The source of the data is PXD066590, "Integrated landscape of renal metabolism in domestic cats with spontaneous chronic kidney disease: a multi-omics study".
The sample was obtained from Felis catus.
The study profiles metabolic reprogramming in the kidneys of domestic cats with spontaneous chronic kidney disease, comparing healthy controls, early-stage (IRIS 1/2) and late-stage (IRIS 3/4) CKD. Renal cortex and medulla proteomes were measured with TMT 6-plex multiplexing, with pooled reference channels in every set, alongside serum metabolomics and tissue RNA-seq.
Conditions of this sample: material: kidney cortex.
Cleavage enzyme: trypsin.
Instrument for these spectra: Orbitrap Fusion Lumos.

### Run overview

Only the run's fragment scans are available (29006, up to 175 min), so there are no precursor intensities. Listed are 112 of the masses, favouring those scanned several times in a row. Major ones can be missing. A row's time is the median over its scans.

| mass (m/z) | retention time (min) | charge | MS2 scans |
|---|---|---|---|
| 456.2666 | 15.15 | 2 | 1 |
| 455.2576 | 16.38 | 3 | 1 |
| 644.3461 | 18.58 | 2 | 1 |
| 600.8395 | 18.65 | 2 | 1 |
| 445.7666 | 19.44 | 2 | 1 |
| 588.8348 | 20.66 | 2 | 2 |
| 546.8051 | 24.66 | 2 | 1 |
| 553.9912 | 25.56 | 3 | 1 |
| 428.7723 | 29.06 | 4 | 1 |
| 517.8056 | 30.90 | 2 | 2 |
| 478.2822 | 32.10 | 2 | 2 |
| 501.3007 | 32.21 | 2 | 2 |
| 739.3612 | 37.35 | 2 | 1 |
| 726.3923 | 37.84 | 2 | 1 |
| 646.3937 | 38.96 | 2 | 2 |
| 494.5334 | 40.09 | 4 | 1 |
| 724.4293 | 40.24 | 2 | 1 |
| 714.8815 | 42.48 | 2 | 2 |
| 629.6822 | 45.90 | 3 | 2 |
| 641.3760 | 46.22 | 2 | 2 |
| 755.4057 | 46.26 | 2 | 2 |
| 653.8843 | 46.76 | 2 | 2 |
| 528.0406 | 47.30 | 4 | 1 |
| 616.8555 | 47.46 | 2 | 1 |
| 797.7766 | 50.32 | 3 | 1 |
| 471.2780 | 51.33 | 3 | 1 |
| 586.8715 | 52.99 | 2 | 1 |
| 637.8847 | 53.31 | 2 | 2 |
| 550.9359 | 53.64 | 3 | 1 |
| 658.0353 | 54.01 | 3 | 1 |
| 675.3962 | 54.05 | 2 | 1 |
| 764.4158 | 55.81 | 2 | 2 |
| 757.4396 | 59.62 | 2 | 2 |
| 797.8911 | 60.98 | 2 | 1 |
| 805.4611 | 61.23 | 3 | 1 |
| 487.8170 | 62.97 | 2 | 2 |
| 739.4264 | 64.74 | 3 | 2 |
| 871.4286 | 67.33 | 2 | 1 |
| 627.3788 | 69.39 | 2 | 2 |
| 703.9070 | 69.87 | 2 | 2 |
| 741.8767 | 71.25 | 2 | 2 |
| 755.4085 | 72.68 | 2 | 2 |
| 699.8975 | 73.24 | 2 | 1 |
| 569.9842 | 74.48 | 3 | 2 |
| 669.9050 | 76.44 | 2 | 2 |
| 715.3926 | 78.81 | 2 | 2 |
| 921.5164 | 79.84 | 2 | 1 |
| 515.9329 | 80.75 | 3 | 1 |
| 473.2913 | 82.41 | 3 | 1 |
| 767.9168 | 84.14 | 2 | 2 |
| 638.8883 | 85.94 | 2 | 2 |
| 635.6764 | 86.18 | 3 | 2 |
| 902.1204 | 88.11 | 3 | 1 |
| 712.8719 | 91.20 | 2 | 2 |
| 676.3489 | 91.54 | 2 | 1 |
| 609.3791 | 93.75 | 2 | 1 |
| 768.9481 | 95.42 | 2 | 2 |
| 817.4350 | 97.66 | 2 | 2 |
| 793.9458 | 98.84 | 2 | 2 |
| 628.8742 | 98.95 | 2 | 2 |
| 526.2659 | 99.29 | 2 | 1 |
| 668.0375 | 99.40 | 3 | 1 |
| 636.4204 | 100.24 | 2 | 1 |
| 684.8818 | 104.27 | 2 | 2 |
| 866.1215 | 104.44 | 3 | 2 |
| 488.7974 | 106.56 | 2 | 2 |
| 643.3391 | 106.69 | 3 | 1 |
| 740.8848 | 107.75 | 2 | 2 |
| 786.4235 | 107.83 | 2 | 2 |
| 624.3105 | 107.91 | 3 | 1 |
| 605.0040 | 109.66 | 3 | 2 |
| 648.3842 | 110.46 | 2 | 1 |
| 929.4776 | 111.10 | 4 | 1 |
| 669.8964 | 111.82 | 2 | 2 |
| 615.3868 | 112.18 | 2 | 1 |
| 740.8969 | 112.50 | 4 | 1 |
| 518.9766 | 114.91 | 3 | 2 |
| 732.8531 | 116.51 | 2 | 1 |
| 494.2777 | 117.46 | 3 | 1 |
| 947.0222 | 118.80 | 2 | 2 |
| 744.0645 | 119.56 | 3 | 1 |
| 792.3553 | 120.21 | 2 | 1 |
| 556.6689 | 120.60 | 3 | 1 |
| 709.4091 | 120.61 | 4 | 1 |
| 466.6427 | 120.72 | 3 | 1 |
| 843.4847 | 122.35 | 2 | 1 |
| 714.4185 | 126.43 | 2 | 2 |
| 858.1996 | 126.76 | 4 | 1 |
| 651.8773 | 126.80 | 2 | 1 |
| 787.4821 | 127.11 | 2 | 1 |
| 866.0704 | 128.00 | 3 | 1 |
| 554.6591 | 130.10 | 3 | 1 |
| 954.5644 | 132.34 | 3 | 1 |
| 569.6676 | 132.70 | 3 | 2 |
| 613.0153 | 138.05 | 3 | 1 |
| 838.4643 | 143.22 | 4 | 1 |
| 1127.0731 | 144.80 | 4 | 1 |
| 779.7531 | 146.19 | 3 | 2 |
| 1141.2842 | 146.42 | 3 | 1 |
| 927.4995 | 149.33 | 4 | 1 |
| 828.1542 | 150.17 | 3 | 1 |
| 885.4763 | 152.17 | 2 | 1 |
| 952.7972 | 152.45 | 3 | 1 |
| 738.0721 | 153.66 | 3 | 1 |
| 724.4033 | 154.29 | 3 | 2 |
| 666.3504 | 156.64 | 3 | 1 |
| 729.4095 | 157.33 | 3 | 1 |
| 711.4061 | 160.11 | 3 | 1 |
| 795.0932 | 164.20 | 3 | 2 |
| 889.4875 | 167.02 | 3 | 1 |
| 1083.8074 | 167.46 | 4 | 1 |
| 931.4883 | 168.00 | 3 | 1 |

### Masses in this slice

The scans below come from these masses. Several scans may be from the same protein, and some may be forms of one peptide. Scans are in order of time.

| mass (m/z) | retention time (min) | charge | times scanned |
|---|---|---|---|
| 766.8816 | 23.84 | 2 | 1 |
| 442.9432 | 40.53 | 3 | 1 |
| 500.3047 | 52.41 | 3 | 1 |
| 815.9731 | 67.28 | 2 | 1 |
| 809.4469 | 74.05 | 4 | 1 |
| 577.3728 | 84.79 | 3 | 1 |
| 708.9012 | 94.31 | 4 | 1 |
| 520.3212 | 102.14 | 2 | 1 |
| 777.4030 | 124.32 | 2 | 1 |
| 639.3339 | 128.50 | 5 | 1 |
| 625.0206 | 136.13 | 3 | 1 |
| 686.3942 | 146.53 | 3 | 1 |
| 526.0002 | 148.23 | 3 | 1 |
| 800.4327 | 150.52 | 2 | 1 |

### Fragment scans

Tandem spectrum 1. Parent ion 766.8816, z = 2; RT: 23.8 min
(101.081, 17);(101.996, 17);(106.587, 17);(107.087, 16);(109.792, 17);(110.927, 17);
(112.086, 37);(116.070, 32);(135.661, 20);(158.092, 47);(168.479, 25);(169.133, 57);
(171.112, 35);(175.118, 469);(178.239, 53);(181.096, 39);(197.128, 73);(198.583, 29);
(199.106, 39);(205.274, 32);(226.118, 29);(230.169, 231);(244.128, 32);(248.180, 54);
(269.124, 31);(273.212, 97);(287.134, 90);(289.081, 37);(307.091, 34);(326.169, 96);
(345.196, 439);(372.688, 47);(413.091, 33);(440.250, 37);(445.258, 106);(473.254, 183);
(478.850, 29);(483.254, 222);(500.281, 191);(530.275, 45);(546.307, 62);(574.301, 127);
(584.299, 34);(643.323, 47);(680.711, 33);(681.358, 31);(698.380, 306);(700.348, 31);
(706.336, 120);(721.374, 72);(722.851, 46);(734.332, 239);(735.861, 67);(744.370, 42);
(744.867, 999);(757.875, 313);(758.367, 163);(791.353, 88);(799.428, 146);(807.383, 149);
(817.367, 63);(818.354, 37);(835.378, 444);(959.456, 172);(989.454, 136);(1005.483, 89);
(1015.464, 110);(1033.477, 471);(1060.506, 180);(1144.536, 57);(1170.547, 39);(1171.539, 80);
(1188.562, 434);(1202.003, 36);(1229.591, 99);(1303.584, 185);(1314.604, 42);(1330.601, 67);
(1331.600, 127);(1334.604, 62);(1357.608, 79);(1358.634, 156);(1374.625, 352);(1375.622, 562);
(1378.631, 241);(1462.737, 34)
Peptide call: [TMT6plex]-DQTC[Carbamidomethyl]TPTPVER (0.99)
What each peak is: imm R-NH3 112.086; y1-NH3 158.092; internal-PV-CO 169.133; internal-TP-CO 171.112; y1 175.118; internal-TP-H2O 181.096; internal-PV 197.128; internal-TP 199.106; cleaved tag 230.169; y2-NH3 287.134; internal-PVE 326.169; b1 345.196; a2 445.258; b2 473.254; y4-NH3 483.254; y4 500.281; a3 546.307; b3 574.301; y5-NH3 584.299; y6-NH3 681.358; y6 698.380; a4 706.336; b4 734.332; p-H2O++ 757.875; p-NH3++ 758.367; y7 799.428; a5 807.383; b5-H2O 817.367; b5-NH3 818.354; b5 835.378; y8 959.456; a7 1005.483; b7-H2O 1015.464; b7 1033.477; y9 1060.506; y10-H2O 1170.547; y10-NH3 1171.539; y10 1188.562; b9 1229.591; b10 1358.634

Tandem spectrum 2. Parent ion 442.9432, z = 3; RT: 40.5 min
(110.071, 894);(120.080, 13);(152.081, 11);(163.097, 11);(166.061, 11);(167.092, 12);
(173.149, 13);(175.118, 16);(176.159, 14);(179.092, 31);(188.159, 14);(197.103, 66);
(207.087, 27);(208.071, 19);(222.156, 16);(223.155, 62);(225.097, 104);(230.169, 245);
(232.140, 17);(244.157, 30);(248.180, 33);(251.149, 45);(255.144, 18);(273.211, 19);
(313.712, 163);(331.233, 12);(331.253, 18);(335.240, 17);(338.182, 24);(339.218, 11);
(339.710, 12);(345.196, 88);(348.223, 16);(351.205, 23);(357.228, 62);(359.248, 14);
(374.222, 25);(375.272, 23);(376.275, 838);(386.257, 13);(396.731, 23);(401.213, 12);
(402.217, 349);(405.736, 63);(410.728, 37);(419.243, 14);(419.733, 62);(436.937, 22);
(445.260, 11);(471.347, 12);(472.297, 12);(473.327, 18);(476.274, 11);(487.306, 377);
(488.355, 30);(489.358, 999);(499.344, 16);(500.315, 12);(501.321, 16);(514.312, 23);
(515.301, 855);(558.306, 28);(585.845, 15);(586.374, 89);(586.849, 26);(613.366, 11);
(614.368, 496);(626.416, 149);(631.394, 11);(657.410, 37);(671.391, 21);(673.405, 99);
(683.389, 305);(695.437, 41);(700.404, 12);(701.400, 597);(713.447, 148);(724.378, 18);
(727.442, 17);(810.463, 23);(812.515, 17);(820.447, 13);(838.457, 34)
Peptide call: [TMT6plex]-DGIVSHLK[TMT6plex] (0.99)
What each peak is: imm H 110.071; internal-SH-CO 197.103; internal-SH-H2O 207.087; internal-HL-CO 223.155; internal-SH 225.097; cleaved tag 230.169; internal-HL 251.149; y3++ 313.712; internal-SHL 338.182; b1 345.196; y4-H2O++ 348.223; y4++ 357.228; y1-NH3 359.248; a2 374.222; y1 376.275; b2 402.217; b6-H2O++ 410.728; b6++ 419.733; p-H2O+++ 436.937; y2-H2O 471.347; b7++ 476.274; a3 487.306; y2 489.358; b3 515.301; a4 586.374; b4 614.368; y3 626.416; a5 673.405; b5-H2O 683.389; y4-H2O 695.437; b5 701.400; y4 713.447; a6 810.463; y5 812.515; b6-H2O 820.447; b6 838.457

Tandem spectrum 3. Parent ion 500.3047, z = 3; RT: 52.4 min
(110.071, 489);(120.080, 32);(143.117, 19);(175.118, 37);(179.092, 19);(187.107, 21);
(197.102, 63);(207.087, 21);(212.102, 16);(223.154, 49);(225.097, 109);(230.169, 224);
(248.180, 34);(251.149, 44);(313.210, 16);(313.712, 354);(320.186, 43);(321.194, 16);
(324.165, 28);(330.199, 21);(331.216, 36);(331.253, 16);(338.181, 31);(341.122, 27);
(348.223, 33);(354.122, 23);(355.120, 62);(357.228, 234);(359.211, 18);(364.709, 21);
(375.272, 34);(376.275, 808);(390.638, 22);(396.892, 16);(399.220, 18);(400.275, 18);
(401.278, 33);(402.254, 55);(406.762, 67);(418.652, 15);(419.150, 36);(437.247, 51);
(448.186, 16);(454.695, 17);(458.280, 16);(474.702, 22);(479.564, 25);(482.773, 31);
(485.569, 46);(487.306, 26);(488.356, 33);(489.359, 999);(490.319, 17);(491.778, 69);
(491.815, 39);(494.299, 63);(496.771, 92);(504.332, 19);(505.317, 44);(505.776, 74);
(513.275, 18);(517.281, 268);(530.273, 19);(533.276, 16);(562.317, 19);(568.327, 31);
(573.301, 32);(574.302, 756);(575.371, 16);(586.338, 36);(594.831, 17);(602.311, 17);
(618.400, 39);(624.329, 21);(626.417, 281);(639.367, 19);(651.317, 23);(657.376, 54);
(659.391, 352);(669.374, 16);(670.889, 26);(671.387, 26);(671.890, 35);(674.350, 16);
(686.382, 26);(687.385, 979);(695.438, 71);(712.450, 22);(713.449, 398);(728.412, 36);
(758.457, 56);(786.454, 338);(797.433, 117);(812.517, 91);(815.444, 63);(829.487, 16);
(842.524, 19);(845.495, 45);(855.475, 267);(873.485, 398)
Compared with scan 2, the neutral mass is about 172.08 Da heavier. Recurring here: that scan's y1, y2, y3, y3++, y4, y4++ and y5. Moved by the same mass: that scan's b1 to 517.281 (b3 here), b2 to 574.302 (b4 here), b3 to 687.385 (b5 here), b4 to 786.454 (b6 here), b5 to 873.485 (b7 here).
Peptide call: [TMT6plex]-TADGIVSHLK[TMT6plex] (0.99)
What each peak is: imm H 110.071; internal-VS 187.107; internal-SH-CO 197.102; internal-SH-H2O 207.087; internal-HL-CO 223.154; internal-SH 225.097; cleaved tag 230.169; internal-HL 251.149; y3++ 313.712; internal-VSH 324.165; b1 331.216; internal-SHL 338.181; y4-H2O++ 348.223; y4++ 357.228; y1 376.275; b2 402.254; y5++ 406.762; internal-IVSH 437.247; y2 489.359; y7++ 491.815; p-H2O+++ 494.299; b8-H2O++ 496.771; b8++ 505.776; b3 517.281; b9++ 562.317; b4 574.302; y3 626.417; a5 659.391; b5-H2O 669.374; b5 687.385; y4-H2O 695.438; y4 713.449; a6 758.457; b6 786.454; y5 812.517; a7 845.495; b7-H2O 855.475; b7 873.485

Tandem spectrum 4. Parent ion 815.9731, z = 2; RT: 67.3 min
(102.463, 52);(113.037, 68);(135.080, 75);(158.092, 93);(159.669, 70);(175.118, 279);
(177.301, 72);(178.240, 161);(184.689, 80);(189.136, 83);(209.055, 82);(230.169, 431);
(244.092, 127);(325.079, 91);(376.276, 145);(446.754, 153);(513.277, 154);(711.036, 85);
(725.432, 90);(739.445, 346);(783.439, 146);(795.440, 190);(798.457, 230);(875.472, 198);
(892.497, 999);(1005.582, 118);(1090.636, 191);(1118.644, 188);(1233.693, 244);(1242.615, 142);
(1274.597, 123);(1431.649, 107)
Peptide call: ALGRDLLPPGGAPAGLR (0.90)
What each peak is: y1-NH3 158.092; y1 175.118; y10++ 446.754; b5 513.277; b7 739.445; y9 795.440; y10-NH3 875.472; y10 892.497; y11 1005.582; y13 1233.693

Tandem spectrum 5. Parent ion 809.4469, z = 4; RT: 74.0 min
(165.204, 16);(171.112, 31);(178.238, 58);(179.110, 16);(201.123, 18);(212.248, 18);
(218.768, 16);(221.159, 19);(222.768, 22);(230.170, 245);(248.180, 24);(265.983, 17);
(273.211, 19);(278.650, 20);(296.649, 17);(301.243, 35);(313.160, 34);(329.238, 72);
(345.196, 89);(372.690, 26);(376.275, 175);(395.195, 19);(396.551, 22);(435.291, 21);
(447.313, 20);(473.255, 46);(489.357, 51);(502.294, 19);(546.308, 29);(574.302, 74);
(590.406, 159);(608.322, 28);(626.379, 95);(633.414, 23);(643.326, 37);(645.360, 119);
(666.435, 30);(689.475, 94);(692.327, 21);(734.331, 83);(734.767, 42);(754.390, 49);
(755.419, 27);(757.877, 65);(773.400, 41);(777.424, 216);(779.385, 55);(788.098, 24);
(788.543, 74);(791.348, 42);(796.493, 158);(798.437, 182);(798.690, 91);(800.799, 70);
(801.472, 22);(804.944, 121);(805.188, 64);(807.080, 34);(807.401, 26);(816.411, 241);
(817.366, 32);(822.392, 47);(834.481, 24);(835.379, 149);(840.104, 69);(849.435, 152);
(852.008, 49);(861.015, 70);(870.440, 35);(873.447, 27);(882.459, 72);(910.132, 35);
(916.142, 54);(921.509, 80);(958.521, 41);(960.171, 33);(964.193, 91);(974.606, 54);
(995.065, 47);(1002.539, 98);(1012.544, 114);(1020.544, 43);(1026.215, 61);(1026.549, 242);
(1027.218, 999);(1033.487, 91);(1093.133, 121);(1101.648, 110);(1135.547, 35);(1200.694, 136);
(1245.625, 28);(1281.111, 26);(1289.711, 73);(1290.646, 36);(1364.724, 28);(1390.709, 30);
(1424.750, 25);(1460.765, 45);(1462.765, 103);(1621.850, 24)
Relative to scan 1, this peptide measures about 1702.01 Da heavier. Recurring here: that scan's b1, b2, b3, b4, b5 and b7.
Peptide call: [TMT6plex]-DQTC[Carbamidomethyl]TPTPVEREPYK[TMT6plex]GEVVTLK[TMT6plex] (0.99)
What each peak is: internal-VT 201.123; cleaved tag 230.170; b1 345.196; y1 376.275; b2 473.255; y2 489.357; a3 546.308; b3 574.302; y3 590.406; y12+++ 626.379; y8++ 666.435; y4 689.475; b4 734.331; y15+++ 734.767; b15+++ 754.390; b11++ 757.877; b16+++ 773.400; y5 788.543; y10++ 796.493; y17+++ 800.799; p-H2O++++ 804.944; p-NH3++++ 805.188; b17+++ 816.411; b5-H2O 817.366; b12++ 822.392; y18+++ 834.481; b5 835.379; b18+++ 849.435; y11-H2O++ 852.008; y11++ 861.015; b19+++ 882.459; b20+++ 916.142; y20+++ 921.509; y21+++ 964.193; y7 974.606; y13-NH3++ 995.065; b7 1033.487; y15-NH3++ 1093.133; y15++ 1101.648; y17++ 1200.694

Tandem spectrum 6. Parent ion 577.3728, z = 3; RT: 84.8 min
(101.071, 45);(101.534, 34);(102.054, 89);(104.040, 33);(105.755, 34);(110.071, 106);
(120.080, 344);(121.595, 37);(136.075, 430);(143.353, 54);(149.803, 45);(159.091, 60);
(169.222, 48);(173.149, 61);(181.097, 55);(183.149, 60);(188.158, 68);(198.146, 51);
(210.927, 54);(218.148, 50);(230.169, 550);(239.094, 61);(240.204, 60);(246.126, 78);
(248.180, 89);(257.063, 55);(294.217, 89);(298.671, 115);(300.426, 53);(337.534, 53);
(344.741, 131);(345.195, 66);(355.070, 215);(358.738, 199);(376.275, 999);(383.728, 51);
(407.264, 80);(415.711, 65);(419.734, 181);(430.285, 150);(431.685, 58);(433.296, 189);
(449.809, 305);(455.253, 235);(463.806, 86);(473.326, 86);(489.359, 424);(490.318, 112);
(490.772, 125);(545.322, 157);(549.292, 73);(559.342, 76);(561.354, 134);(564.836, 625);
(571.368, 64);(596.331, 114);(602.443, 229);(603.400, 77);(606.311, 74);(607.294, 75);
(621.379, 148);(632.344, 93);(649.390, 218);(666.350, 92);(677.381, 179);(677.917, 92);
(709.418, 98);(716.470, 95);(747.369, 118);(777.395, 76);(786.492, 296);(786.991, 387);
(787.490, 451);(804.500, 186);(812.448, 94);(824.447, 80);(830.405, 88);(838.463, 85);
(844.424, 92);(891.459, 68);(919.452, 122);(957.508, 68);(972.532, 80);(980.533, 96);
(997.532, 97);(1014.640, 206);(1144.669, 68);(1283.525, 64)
Peptide call: [TMT6plex]-K[TMT6plex]EPISDILK[TMT6plex] (0.99)
What each peak is: imm E 102.054; cleaved tag 230.169; b1++ 294.217; b2++ 358.738; y1 376.275; b3++ 407.264; b4++ 463.806; y2 489.359; b6++ 564.836; p-H2O+++ 571.368; y3 602.443; b7++ 621.379; b8++ 677.917; b2 716.470; y5-H2O 786.492; y5 804.500; y7 1014.640

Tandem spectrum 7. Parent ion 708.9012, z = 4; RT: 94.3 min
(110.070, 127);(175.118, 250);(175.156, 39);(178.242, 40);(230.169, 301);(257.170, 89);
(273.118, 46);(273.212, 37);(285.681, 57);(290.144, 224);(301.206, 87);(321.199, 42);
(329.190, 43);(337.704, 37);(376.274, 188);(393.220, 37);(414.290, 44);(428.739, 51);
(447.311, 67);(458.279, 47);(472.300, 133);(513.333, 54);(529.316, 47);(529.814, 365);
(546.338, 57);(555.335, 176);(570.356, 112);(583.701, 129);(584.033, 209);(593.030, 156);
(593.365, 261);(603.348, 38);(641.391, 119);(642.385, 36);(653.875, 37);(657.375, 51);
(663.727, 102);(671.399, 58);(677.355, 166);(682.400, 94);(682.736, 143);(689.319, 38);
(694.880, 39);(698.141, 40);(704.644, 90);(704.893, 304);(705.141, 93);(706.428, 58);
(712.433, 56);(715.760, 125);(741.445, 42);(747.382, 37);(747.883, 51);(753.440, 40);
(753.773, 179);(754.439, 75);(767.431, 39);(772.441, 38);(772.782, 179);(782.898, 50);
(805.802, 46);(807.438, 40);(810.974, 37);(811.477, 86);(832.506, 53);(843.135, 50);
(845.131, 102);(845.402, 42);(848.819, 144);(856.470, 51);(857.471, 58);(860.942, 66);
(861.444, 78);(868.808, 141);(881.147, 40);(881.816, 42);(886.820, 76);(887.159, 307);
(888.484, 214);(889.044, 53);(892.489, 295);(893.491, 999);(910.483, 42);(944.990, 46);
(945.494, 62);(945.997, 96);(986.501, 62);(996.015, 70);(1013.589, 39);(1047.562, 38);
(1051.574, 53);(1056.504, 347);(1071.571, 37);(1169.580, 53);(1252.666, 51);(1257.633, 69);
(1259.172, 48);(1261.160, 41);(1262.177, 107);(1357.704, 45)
Peptide call: [TMT6plex]-ALGK[TMT6plex]DDFTK[TMT6plex]IPNGVNGVEDR (0.99)
What each peak is: y1 175.118; cleaved tag 230.169; y2-NH3 273.118; a1 273.212; y2 290.144; b1 301.206; b2 414.290; b5++ 472.300; b6++ 529.814; b9+++ 555.335; b10+++ 593.030; b10+++ iso1 593.365; b7++ 603.348; b8++ 653.875; b13+++ 682.400; b13+++ iso1 682.736; y6 689.319; p-NH3++++ 704.644; b15+++ 753.440; b16+++ 772.441; b9++ 832.506; y8 845.402; b19+++ 886.820; b10++ 889.044; y15++ 945.494; y15++ iso1 945.997; y10 1056.504; y11 1169.580

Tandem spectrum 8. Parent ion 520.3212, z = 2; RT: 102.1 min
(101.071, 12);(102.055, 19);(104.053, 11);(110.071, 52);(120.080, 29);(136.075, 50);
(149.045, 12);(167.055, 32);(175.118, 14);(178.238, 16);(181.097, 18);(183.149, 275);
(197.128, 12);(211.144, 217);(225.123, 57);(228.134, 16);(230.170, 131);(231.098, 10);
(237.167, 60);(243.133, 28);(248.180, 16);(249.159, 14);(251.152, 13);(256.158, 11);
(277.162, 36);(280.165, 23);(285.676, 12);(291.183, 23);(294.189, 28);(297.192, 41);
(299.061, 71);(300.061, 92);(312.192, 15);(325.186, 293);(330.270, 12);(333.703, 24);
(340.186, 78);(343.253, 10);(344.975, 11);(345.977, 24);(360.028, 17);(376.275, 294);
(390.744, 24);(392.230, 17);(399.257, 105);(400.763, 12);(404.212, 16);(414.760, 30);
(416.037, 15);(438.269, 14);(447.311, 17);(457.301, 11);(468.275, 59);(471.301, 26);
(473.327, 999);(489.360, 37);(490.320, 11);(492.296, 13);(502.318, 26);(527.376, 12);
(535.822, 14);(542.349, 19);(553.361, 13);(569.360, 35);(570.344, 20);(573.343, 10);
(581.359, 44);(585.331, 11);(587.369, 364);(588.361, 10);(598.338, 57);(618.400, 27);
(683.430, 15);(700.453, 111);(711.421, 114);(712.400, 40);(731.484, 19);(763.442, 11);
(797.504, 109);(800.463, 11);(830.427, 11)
Peptide call: [Acetyl]-SLPLNPK[TMT6plex] (0.99)
What each peak is: a1 102.055; internal-LP-CO 183.149; internal-LP 211.144; b2-H2O 225.123; internal-LN 228.134; cleaved tag 230.170; b2 243.133; a3 312.192; internal-PLN 325.186; b3 340.186; y1 376.275; y5-NH3++ 390.744; y5++ 399.257; internal-LPLN 438.269; y2 473.327; y3-H2O 569.360; y3-NH3 570.344; y3 587.369; y4-NH3 683.430; y4 700.453; y5 797.504

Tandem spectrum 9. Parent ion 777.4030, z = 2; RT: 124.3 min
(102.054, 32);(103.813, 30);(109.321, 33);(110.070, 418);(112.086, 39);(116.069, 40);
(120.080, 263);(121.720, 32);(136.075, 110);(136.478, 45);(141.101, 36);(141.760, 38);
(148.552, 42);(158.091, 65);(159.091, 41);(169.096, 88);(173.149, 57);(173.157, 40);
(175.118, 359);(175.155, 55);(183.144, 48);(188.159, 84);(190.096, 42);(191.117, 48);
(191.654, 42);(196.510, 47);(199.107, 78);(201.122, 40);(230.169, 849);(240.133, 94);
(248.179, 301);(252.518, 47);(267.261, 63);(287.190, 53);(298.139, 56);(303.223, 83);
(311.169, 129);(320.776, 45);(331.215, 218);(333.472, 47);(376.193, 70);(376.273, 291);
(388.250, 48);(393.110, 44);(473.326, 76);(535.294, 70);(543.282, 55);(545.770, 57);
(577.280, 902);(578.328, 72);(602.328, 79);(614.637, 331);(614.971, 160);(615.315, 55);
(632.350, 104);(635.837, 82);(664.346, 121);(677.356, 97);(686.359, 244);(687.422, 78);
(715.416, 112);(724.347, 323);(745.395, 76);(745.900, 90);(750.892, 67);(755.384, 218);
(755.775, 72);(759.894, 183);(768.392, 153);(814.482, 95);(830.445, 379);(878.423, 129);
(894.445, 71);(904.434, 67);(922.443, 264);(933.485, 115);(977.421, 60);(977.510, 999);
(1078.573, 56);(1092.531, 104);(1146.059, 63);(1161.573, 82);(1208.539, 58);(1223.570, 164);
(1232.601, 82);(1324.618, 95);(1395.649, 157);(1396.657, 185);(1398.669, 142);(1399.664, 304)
Peptide call: [TMT6plex]-TMDFPTPAAAFR (0.99)
What each peak is: imm R-NH3 112.086; imm F 120.080; y1-NH3 158.091; y1 175.118; cleaved tag 230.169; internal-PAA 240.133; a1 303.223; internal-PAAA 311.169; b1 331.215; y3-NH3 376.193; y5 535.294; b3 577.280; y6-NH3 615.315; y6 632.350; b4 724.347; p-H2O++ 768.392; y8 830.445; b6-H2O 904.434; b6 922.443; y9 977.510; y10 1092.531; b9 1161.573; y11 1223.570; b10 1232.601

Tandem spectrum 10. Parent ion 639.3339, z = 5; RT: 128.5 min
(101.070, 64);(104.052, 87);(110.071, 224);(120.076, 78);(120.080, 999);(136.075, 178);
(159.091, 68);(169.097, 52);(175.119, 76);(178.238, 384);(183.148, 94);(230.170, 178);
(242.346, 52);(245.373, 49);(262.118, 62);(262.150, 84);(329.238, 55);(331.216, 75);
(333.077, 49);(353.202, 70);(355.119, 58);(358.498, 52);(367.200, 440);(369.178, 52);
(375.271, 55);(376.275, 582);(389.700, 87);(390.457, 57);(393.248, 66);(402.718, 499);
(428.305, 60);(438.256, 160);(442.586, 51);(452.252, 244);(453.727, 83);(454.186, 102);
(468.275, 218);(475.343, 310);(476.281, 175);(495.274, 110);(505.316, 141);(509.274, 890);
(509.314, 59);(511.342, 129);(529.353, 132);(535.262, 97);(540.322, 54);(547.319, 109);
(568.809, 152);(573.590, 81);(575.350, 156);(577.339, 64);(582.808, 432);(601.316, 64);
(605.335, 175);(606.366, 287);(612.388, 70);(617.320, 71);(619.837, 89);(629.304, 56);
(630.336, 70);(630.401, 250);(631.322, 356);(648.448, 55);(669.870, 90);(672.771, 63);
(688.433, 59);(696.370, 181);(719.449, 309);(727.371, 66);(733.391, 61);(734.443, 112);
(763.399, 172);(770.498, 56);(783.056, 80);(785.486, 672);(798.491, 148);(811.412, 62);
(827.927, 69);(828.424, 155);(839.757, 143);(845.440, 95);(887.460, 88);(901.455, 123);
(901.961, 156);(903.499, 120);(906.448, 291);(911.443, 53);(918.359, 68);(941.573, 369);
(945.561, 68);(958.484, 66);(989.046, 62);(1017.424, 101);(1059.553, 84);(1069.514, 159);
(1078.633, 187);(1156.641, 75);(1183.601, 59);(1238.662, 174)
Peptide call: [TMT6plex]-THHQAVNFNIFEGMVC[Carbamidomethyl]HGVPLVTISR (0.99)
What each peak is: imm Q 101.070; imm M 104.052; imm H 110.071; imm F 120.080; y1 175.119; cleaved tag 230.170; internal-NF 262.118; y2 262.150; b1 331.216; internal-C[Carbamidomethyl]HG 355.119; b4++ 367.200; y7++ 393.248; b5++ 402.718; b6++ 452.252; internal-VC[Carbamidomethyl]HG 454.186; b2 468.275; y4 476.281; b7++ 509.274; y5 575.350; a3 577.339; b8++ 582.808; b3 605.335; y11++ 619.837; b9-NH3++ 631.322; y6 688.433; b10++ 696.370; b4 733.391; y14++ 763.399; y7 785.486; y15++ 827.927; y16++ 901.455; y16++ iso1 901.961; b6 903.499; y9 941.573; y10 1078.633; y11 1238.662

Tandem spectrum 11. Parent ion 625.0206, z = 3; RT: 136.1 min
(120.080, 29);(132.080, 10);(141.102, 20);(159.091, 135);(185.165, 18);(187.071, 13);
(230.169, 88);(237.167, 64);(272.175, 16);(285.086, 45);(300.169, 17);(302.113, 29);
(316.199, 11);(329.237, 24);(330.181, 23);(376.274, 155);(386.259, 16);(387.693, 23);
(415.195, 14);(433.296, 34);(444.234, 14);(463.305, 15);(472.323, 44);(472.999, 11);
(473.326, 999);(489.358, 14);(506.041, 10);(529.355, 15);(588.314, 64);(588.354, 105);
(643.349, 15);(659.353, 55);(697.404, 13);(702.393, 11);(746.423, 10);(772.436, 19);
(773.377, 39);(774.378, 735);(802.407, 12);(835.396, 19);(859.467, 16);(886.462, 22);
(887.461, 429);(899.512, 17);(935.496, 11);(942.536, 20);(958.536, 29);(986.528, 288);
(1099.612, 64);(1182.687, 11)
Peptide call: [TMT6plex]-VGSDADIVIWDPK[TMT6plex] (0.99)
What each peak is: imm W 159.091; internal-DA 187.071; cleaved tag 230.169; y2++ 237.167; internal-IW-CO 272.175; internal-IW 300.169; internal-WD 302.113; b1 329.237; y1 376.274; b2 386.259; internal-IWD 415.195; y2 473.326; b4 588.314; y3 588.354; b5 659.353; b6 774.378; a7 859.467; b7 887.461; a8 958.536; b8 986.528; b9 1099.612

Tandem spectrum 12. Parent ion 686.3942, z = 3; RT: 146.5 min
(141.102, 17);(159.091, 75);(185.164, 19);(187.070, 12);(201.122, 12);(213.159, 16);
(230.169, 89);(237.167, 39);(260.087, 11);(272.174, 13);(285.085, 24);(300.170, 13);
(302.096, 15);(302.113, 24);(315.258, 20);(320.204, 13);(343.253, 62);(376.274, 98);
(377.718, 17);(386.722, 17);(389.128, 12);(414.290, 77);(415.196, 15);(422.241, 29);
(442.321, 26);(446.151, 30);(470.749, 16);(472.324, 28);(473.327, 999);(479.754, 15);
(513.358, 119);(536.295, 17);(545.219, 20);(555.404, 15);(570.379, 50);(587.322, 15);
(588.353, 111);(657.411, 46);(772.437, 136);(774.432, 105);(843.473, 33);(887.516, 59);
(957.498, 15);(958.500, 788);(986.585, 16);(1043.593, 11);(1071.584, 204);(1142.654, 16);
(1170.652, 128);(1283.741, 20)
Relative to scan 11, this peptide measures about 184.12 Da heavier. Shared peaks include scan 11's y1, y2, y2++ and y3. Moved by the same mass: scan 11's b1 to 513.358 (b3 here), b2 to 570.379 (b4 here), b4 to 772.437 (b6 here), b5 to 843.473 (b7 here), b6 to 958.500 (b8 here).
Peptide call: [TMT6plex]-IAVGSDADIVIWDPK[TMT6plex] (0.99)
What each peak is: imm W 159.091; internal-IV-CO 185.164; internal-DA 187.070; internal-IV 213.159; cleaved tag 230.169; y2++ 237.167; internal-GSD 260.087; internal-IW-CO 272.174; internal-IW 300.170; internal-DAD 302.096; internal-WD 302.113; a1 315.258; b1 343.253; y1 376.274; internal-SDAD 389.128; b2 414.290; internal-IWD 415.196; y2 473.327; b3 513.358; b4 570.379; y3 588.353; b5 657.411; b6 772.437; y4 774.432; b7 843.473; y5 887.516; b8 958.500; y6 986.585; a9 1043.593; b9 1071.584; a10 1142.654; b10 1170.652; b11 1283.741

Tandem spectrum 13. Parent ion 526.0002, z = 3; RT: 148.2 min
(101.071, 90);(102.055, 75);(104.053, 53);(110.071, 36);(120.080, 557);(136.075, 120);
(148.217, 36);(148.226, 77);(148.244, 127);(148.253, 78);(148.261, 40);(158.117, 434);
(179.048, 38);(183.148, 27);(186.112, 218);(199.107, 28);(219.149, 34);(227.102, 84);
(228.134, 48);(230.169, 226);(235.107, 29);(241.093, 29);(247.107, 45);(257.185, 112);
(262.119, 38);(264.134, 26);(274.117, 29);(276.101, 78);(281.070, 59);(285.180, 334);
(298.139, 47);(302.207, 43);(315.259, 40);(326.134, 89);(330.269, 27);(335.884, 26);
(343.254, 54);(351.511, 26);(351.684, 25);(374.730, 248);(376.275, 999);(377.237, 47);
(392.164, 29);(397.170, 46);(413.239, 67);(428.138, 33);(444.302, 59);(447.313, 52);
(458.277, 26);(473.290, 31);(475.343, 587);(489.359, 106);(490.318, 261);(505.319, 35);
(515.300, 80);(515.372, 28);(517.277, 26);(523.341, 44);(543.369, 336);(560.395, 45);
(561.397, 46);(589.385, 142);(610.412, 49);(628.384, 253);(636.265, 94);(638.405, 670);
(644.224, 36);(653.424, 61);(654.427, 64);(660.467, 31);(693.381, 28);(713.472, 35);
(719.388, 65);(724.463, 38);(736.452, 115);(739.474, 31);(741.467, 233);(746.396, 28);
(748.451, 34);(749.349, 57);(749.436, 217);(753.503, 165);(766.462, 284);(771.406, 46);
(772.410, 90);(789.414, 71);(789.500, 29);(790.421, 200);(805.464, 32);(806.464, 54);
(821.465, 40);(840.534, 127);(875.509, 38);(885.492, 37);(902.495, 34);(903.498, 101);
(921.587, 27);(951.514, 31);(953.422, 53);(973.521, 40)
Peptide call: [TMT6plex]-DAVLLVFVNK[TMT6plex] (0.99)
What each peak is: imm F 120.080; cleaved tag 230.169; y1 376.275; y2-NH3 473.290; y2 490.318; b3 515.300; y3 589.385; b4 628.384; a5 713.472; y4 736.452; b5 741.467; b6 840.534

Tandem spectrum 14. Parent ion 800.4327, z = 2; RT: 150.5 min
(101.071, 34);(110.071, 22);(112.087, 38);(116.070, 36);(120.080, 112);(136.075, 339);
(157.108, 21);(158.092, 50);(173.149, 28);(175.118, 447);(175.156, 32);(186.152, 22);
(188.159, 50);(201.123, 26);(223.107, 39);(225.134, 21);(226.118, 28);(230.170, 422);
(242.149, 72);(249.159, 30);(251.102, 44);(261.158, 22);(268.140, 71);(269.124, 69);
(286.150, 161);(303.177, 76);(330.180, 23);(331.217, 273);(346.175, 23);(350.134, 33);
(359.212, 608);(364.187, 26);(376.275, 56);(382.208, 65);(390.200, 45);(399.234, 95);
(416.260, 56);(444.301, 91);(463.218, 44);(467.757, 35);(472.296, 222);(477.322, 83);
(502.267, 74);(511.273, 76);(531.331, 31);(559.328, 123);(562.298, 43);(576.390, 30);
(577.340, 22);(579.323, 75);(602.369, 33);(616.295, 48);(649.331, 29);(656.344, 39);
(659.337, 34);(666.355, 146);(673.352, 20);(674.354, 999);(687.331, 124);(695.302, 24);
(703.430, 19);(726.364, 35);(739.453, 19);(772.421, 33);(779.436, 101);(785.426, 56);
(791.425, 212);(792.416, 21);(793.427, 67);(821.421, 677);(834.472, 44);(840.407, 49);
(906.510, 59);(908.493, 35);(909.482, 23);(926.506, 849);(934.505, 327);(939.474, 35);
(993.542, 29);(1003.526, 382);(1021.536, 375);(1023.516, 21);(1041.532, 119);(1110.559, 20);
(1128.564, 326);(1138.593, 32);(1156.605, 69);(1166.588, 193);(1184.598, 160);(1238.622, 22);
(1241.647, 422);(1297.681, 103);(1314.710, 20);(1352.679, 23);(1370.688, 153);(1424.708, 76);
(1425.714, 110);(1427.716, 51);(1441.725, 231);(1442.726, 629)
Peptide call: [TMT6plex]-ELSDFISYLQR (0.99)
What each peak is: imm Q 101.071; imm R-NH3 112.087; imm F 120.080; imm Y 136.075; y1-H2O 157.108; y1-NH3 158.092; y1 175.118; internal-LS 201.123; internal-SY-CO 223.107; cleaved tag 230.170; internal-LQ 242.149; internal-SY 251.102; internal-FI 261.158; y2-NH3 286.150; y2 303.177; a1 331.217; internal-ISY-H2O 346.175; internal-SDF 350.134; b1 359.212; internal-ISY 364.187; y3-NH3 399.234; y3 416.260; a2 444.301; internal-LSDF 463.218; b2 472.296; a3 531.331; b3 559.328; y4-NH3 562.298; y4 579.323; y5-NH3 649.331; b4-H2O 656.344; y5 666.355; b4 674.354; y6 779.436; p-H2O++ 791.425; a5 793.427; b5 821.421; a6 906.510; y7-H2O 908.493; y7-NH3 909.482; y7 926.506; b6 934.505; a7 993.542; b7-H2O 1003.526; b7 1021.536; y8-H2O 1023.516; y8 1041.532; y9-H2O 1110.559; y9 1128.564; a8 1156.605; b8-H2O 1166.588; b8 1184.598; y10 1241.647; b9 1297.681

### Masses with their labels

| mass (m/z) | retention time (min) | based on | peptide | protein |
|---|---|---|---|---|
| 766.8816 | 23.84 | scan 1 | [TMT6plex]-DQTC[Carbamidomethyl]TPTPVER | DPYS |
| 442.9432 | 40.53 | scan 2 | [TMT6plex]-DGIVSHLK[TMT6plex] | PDIA3 |
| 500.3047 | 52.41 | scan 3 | [TMT6plex]-TADGIVSHLK[TMT6plex] | PDIA3 |
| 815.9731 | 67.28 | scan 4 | ALGRDLLPPGGAPAGLR | DPYS |
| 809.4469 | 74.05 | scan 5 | [TMT6plex]-DQTC[Carbamidomethyl]TPTPVEREPYK[TMT6plex]GEVVTLK[TMT6plex] | DPYS |
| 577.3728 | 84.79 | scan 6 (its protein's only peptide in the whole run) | [TMT6plex]-K[TMT6plex]EPISDILK[TMT6plex] | ENPP1 (rests on one peptide) |
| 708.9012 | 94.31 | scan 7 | [TMT6plex]-ALGK[TMT6plex]DDFTK[TMT6plex]IPNGVNGVEDR | DPYS |
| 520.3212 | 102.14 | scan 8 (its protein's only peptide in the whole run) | [Acetyl]-SLPLNPK[TMT6plex] | Sm protein F (A0ABI7XT70) (rests on one peptide) |
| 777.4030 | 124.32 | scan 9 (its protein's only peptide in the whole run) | [TMT6plex]-TMDFPTPAAAFR | NFU1 (rests on one peptide) |
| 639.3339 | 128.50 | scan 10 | [TMT6plex]-THHQAVNFNIFEGMVC[Carbamidomethyl]HGVPLVTISR | a variant or close relative of DPYS |
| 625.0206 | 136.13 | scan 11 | [TMT6plex]-VGSDADIVIWDPK[TMT6plex] | DPYS |
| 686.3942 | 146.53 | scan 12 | [TMT6plex]-IAVGSDADIVIWDPK[TMT6plex] | DPYS |
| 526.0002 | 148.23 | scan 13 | [TMT6plex]-DAVLLVFVNK[TMT6plex] | a variant or close relative of ARF3 |
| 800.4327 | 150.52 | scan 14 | [TMT6plex]-ELSDFISYLQR | PDIA3 |

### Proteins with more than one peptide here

- Scans 1, 4, 5, 7, 10, 11 and 12: 7 peptides of Dihydropyrimidinase (DPYS, I4DDA6) or of its close relatives.
- Scans 2, 3 and 14: 3 peptides of Protein disulfide-isomerase (PDIA3, A0ABI8ACP4). These scans cover residues 120-129 and 472-482 of its 505 residues.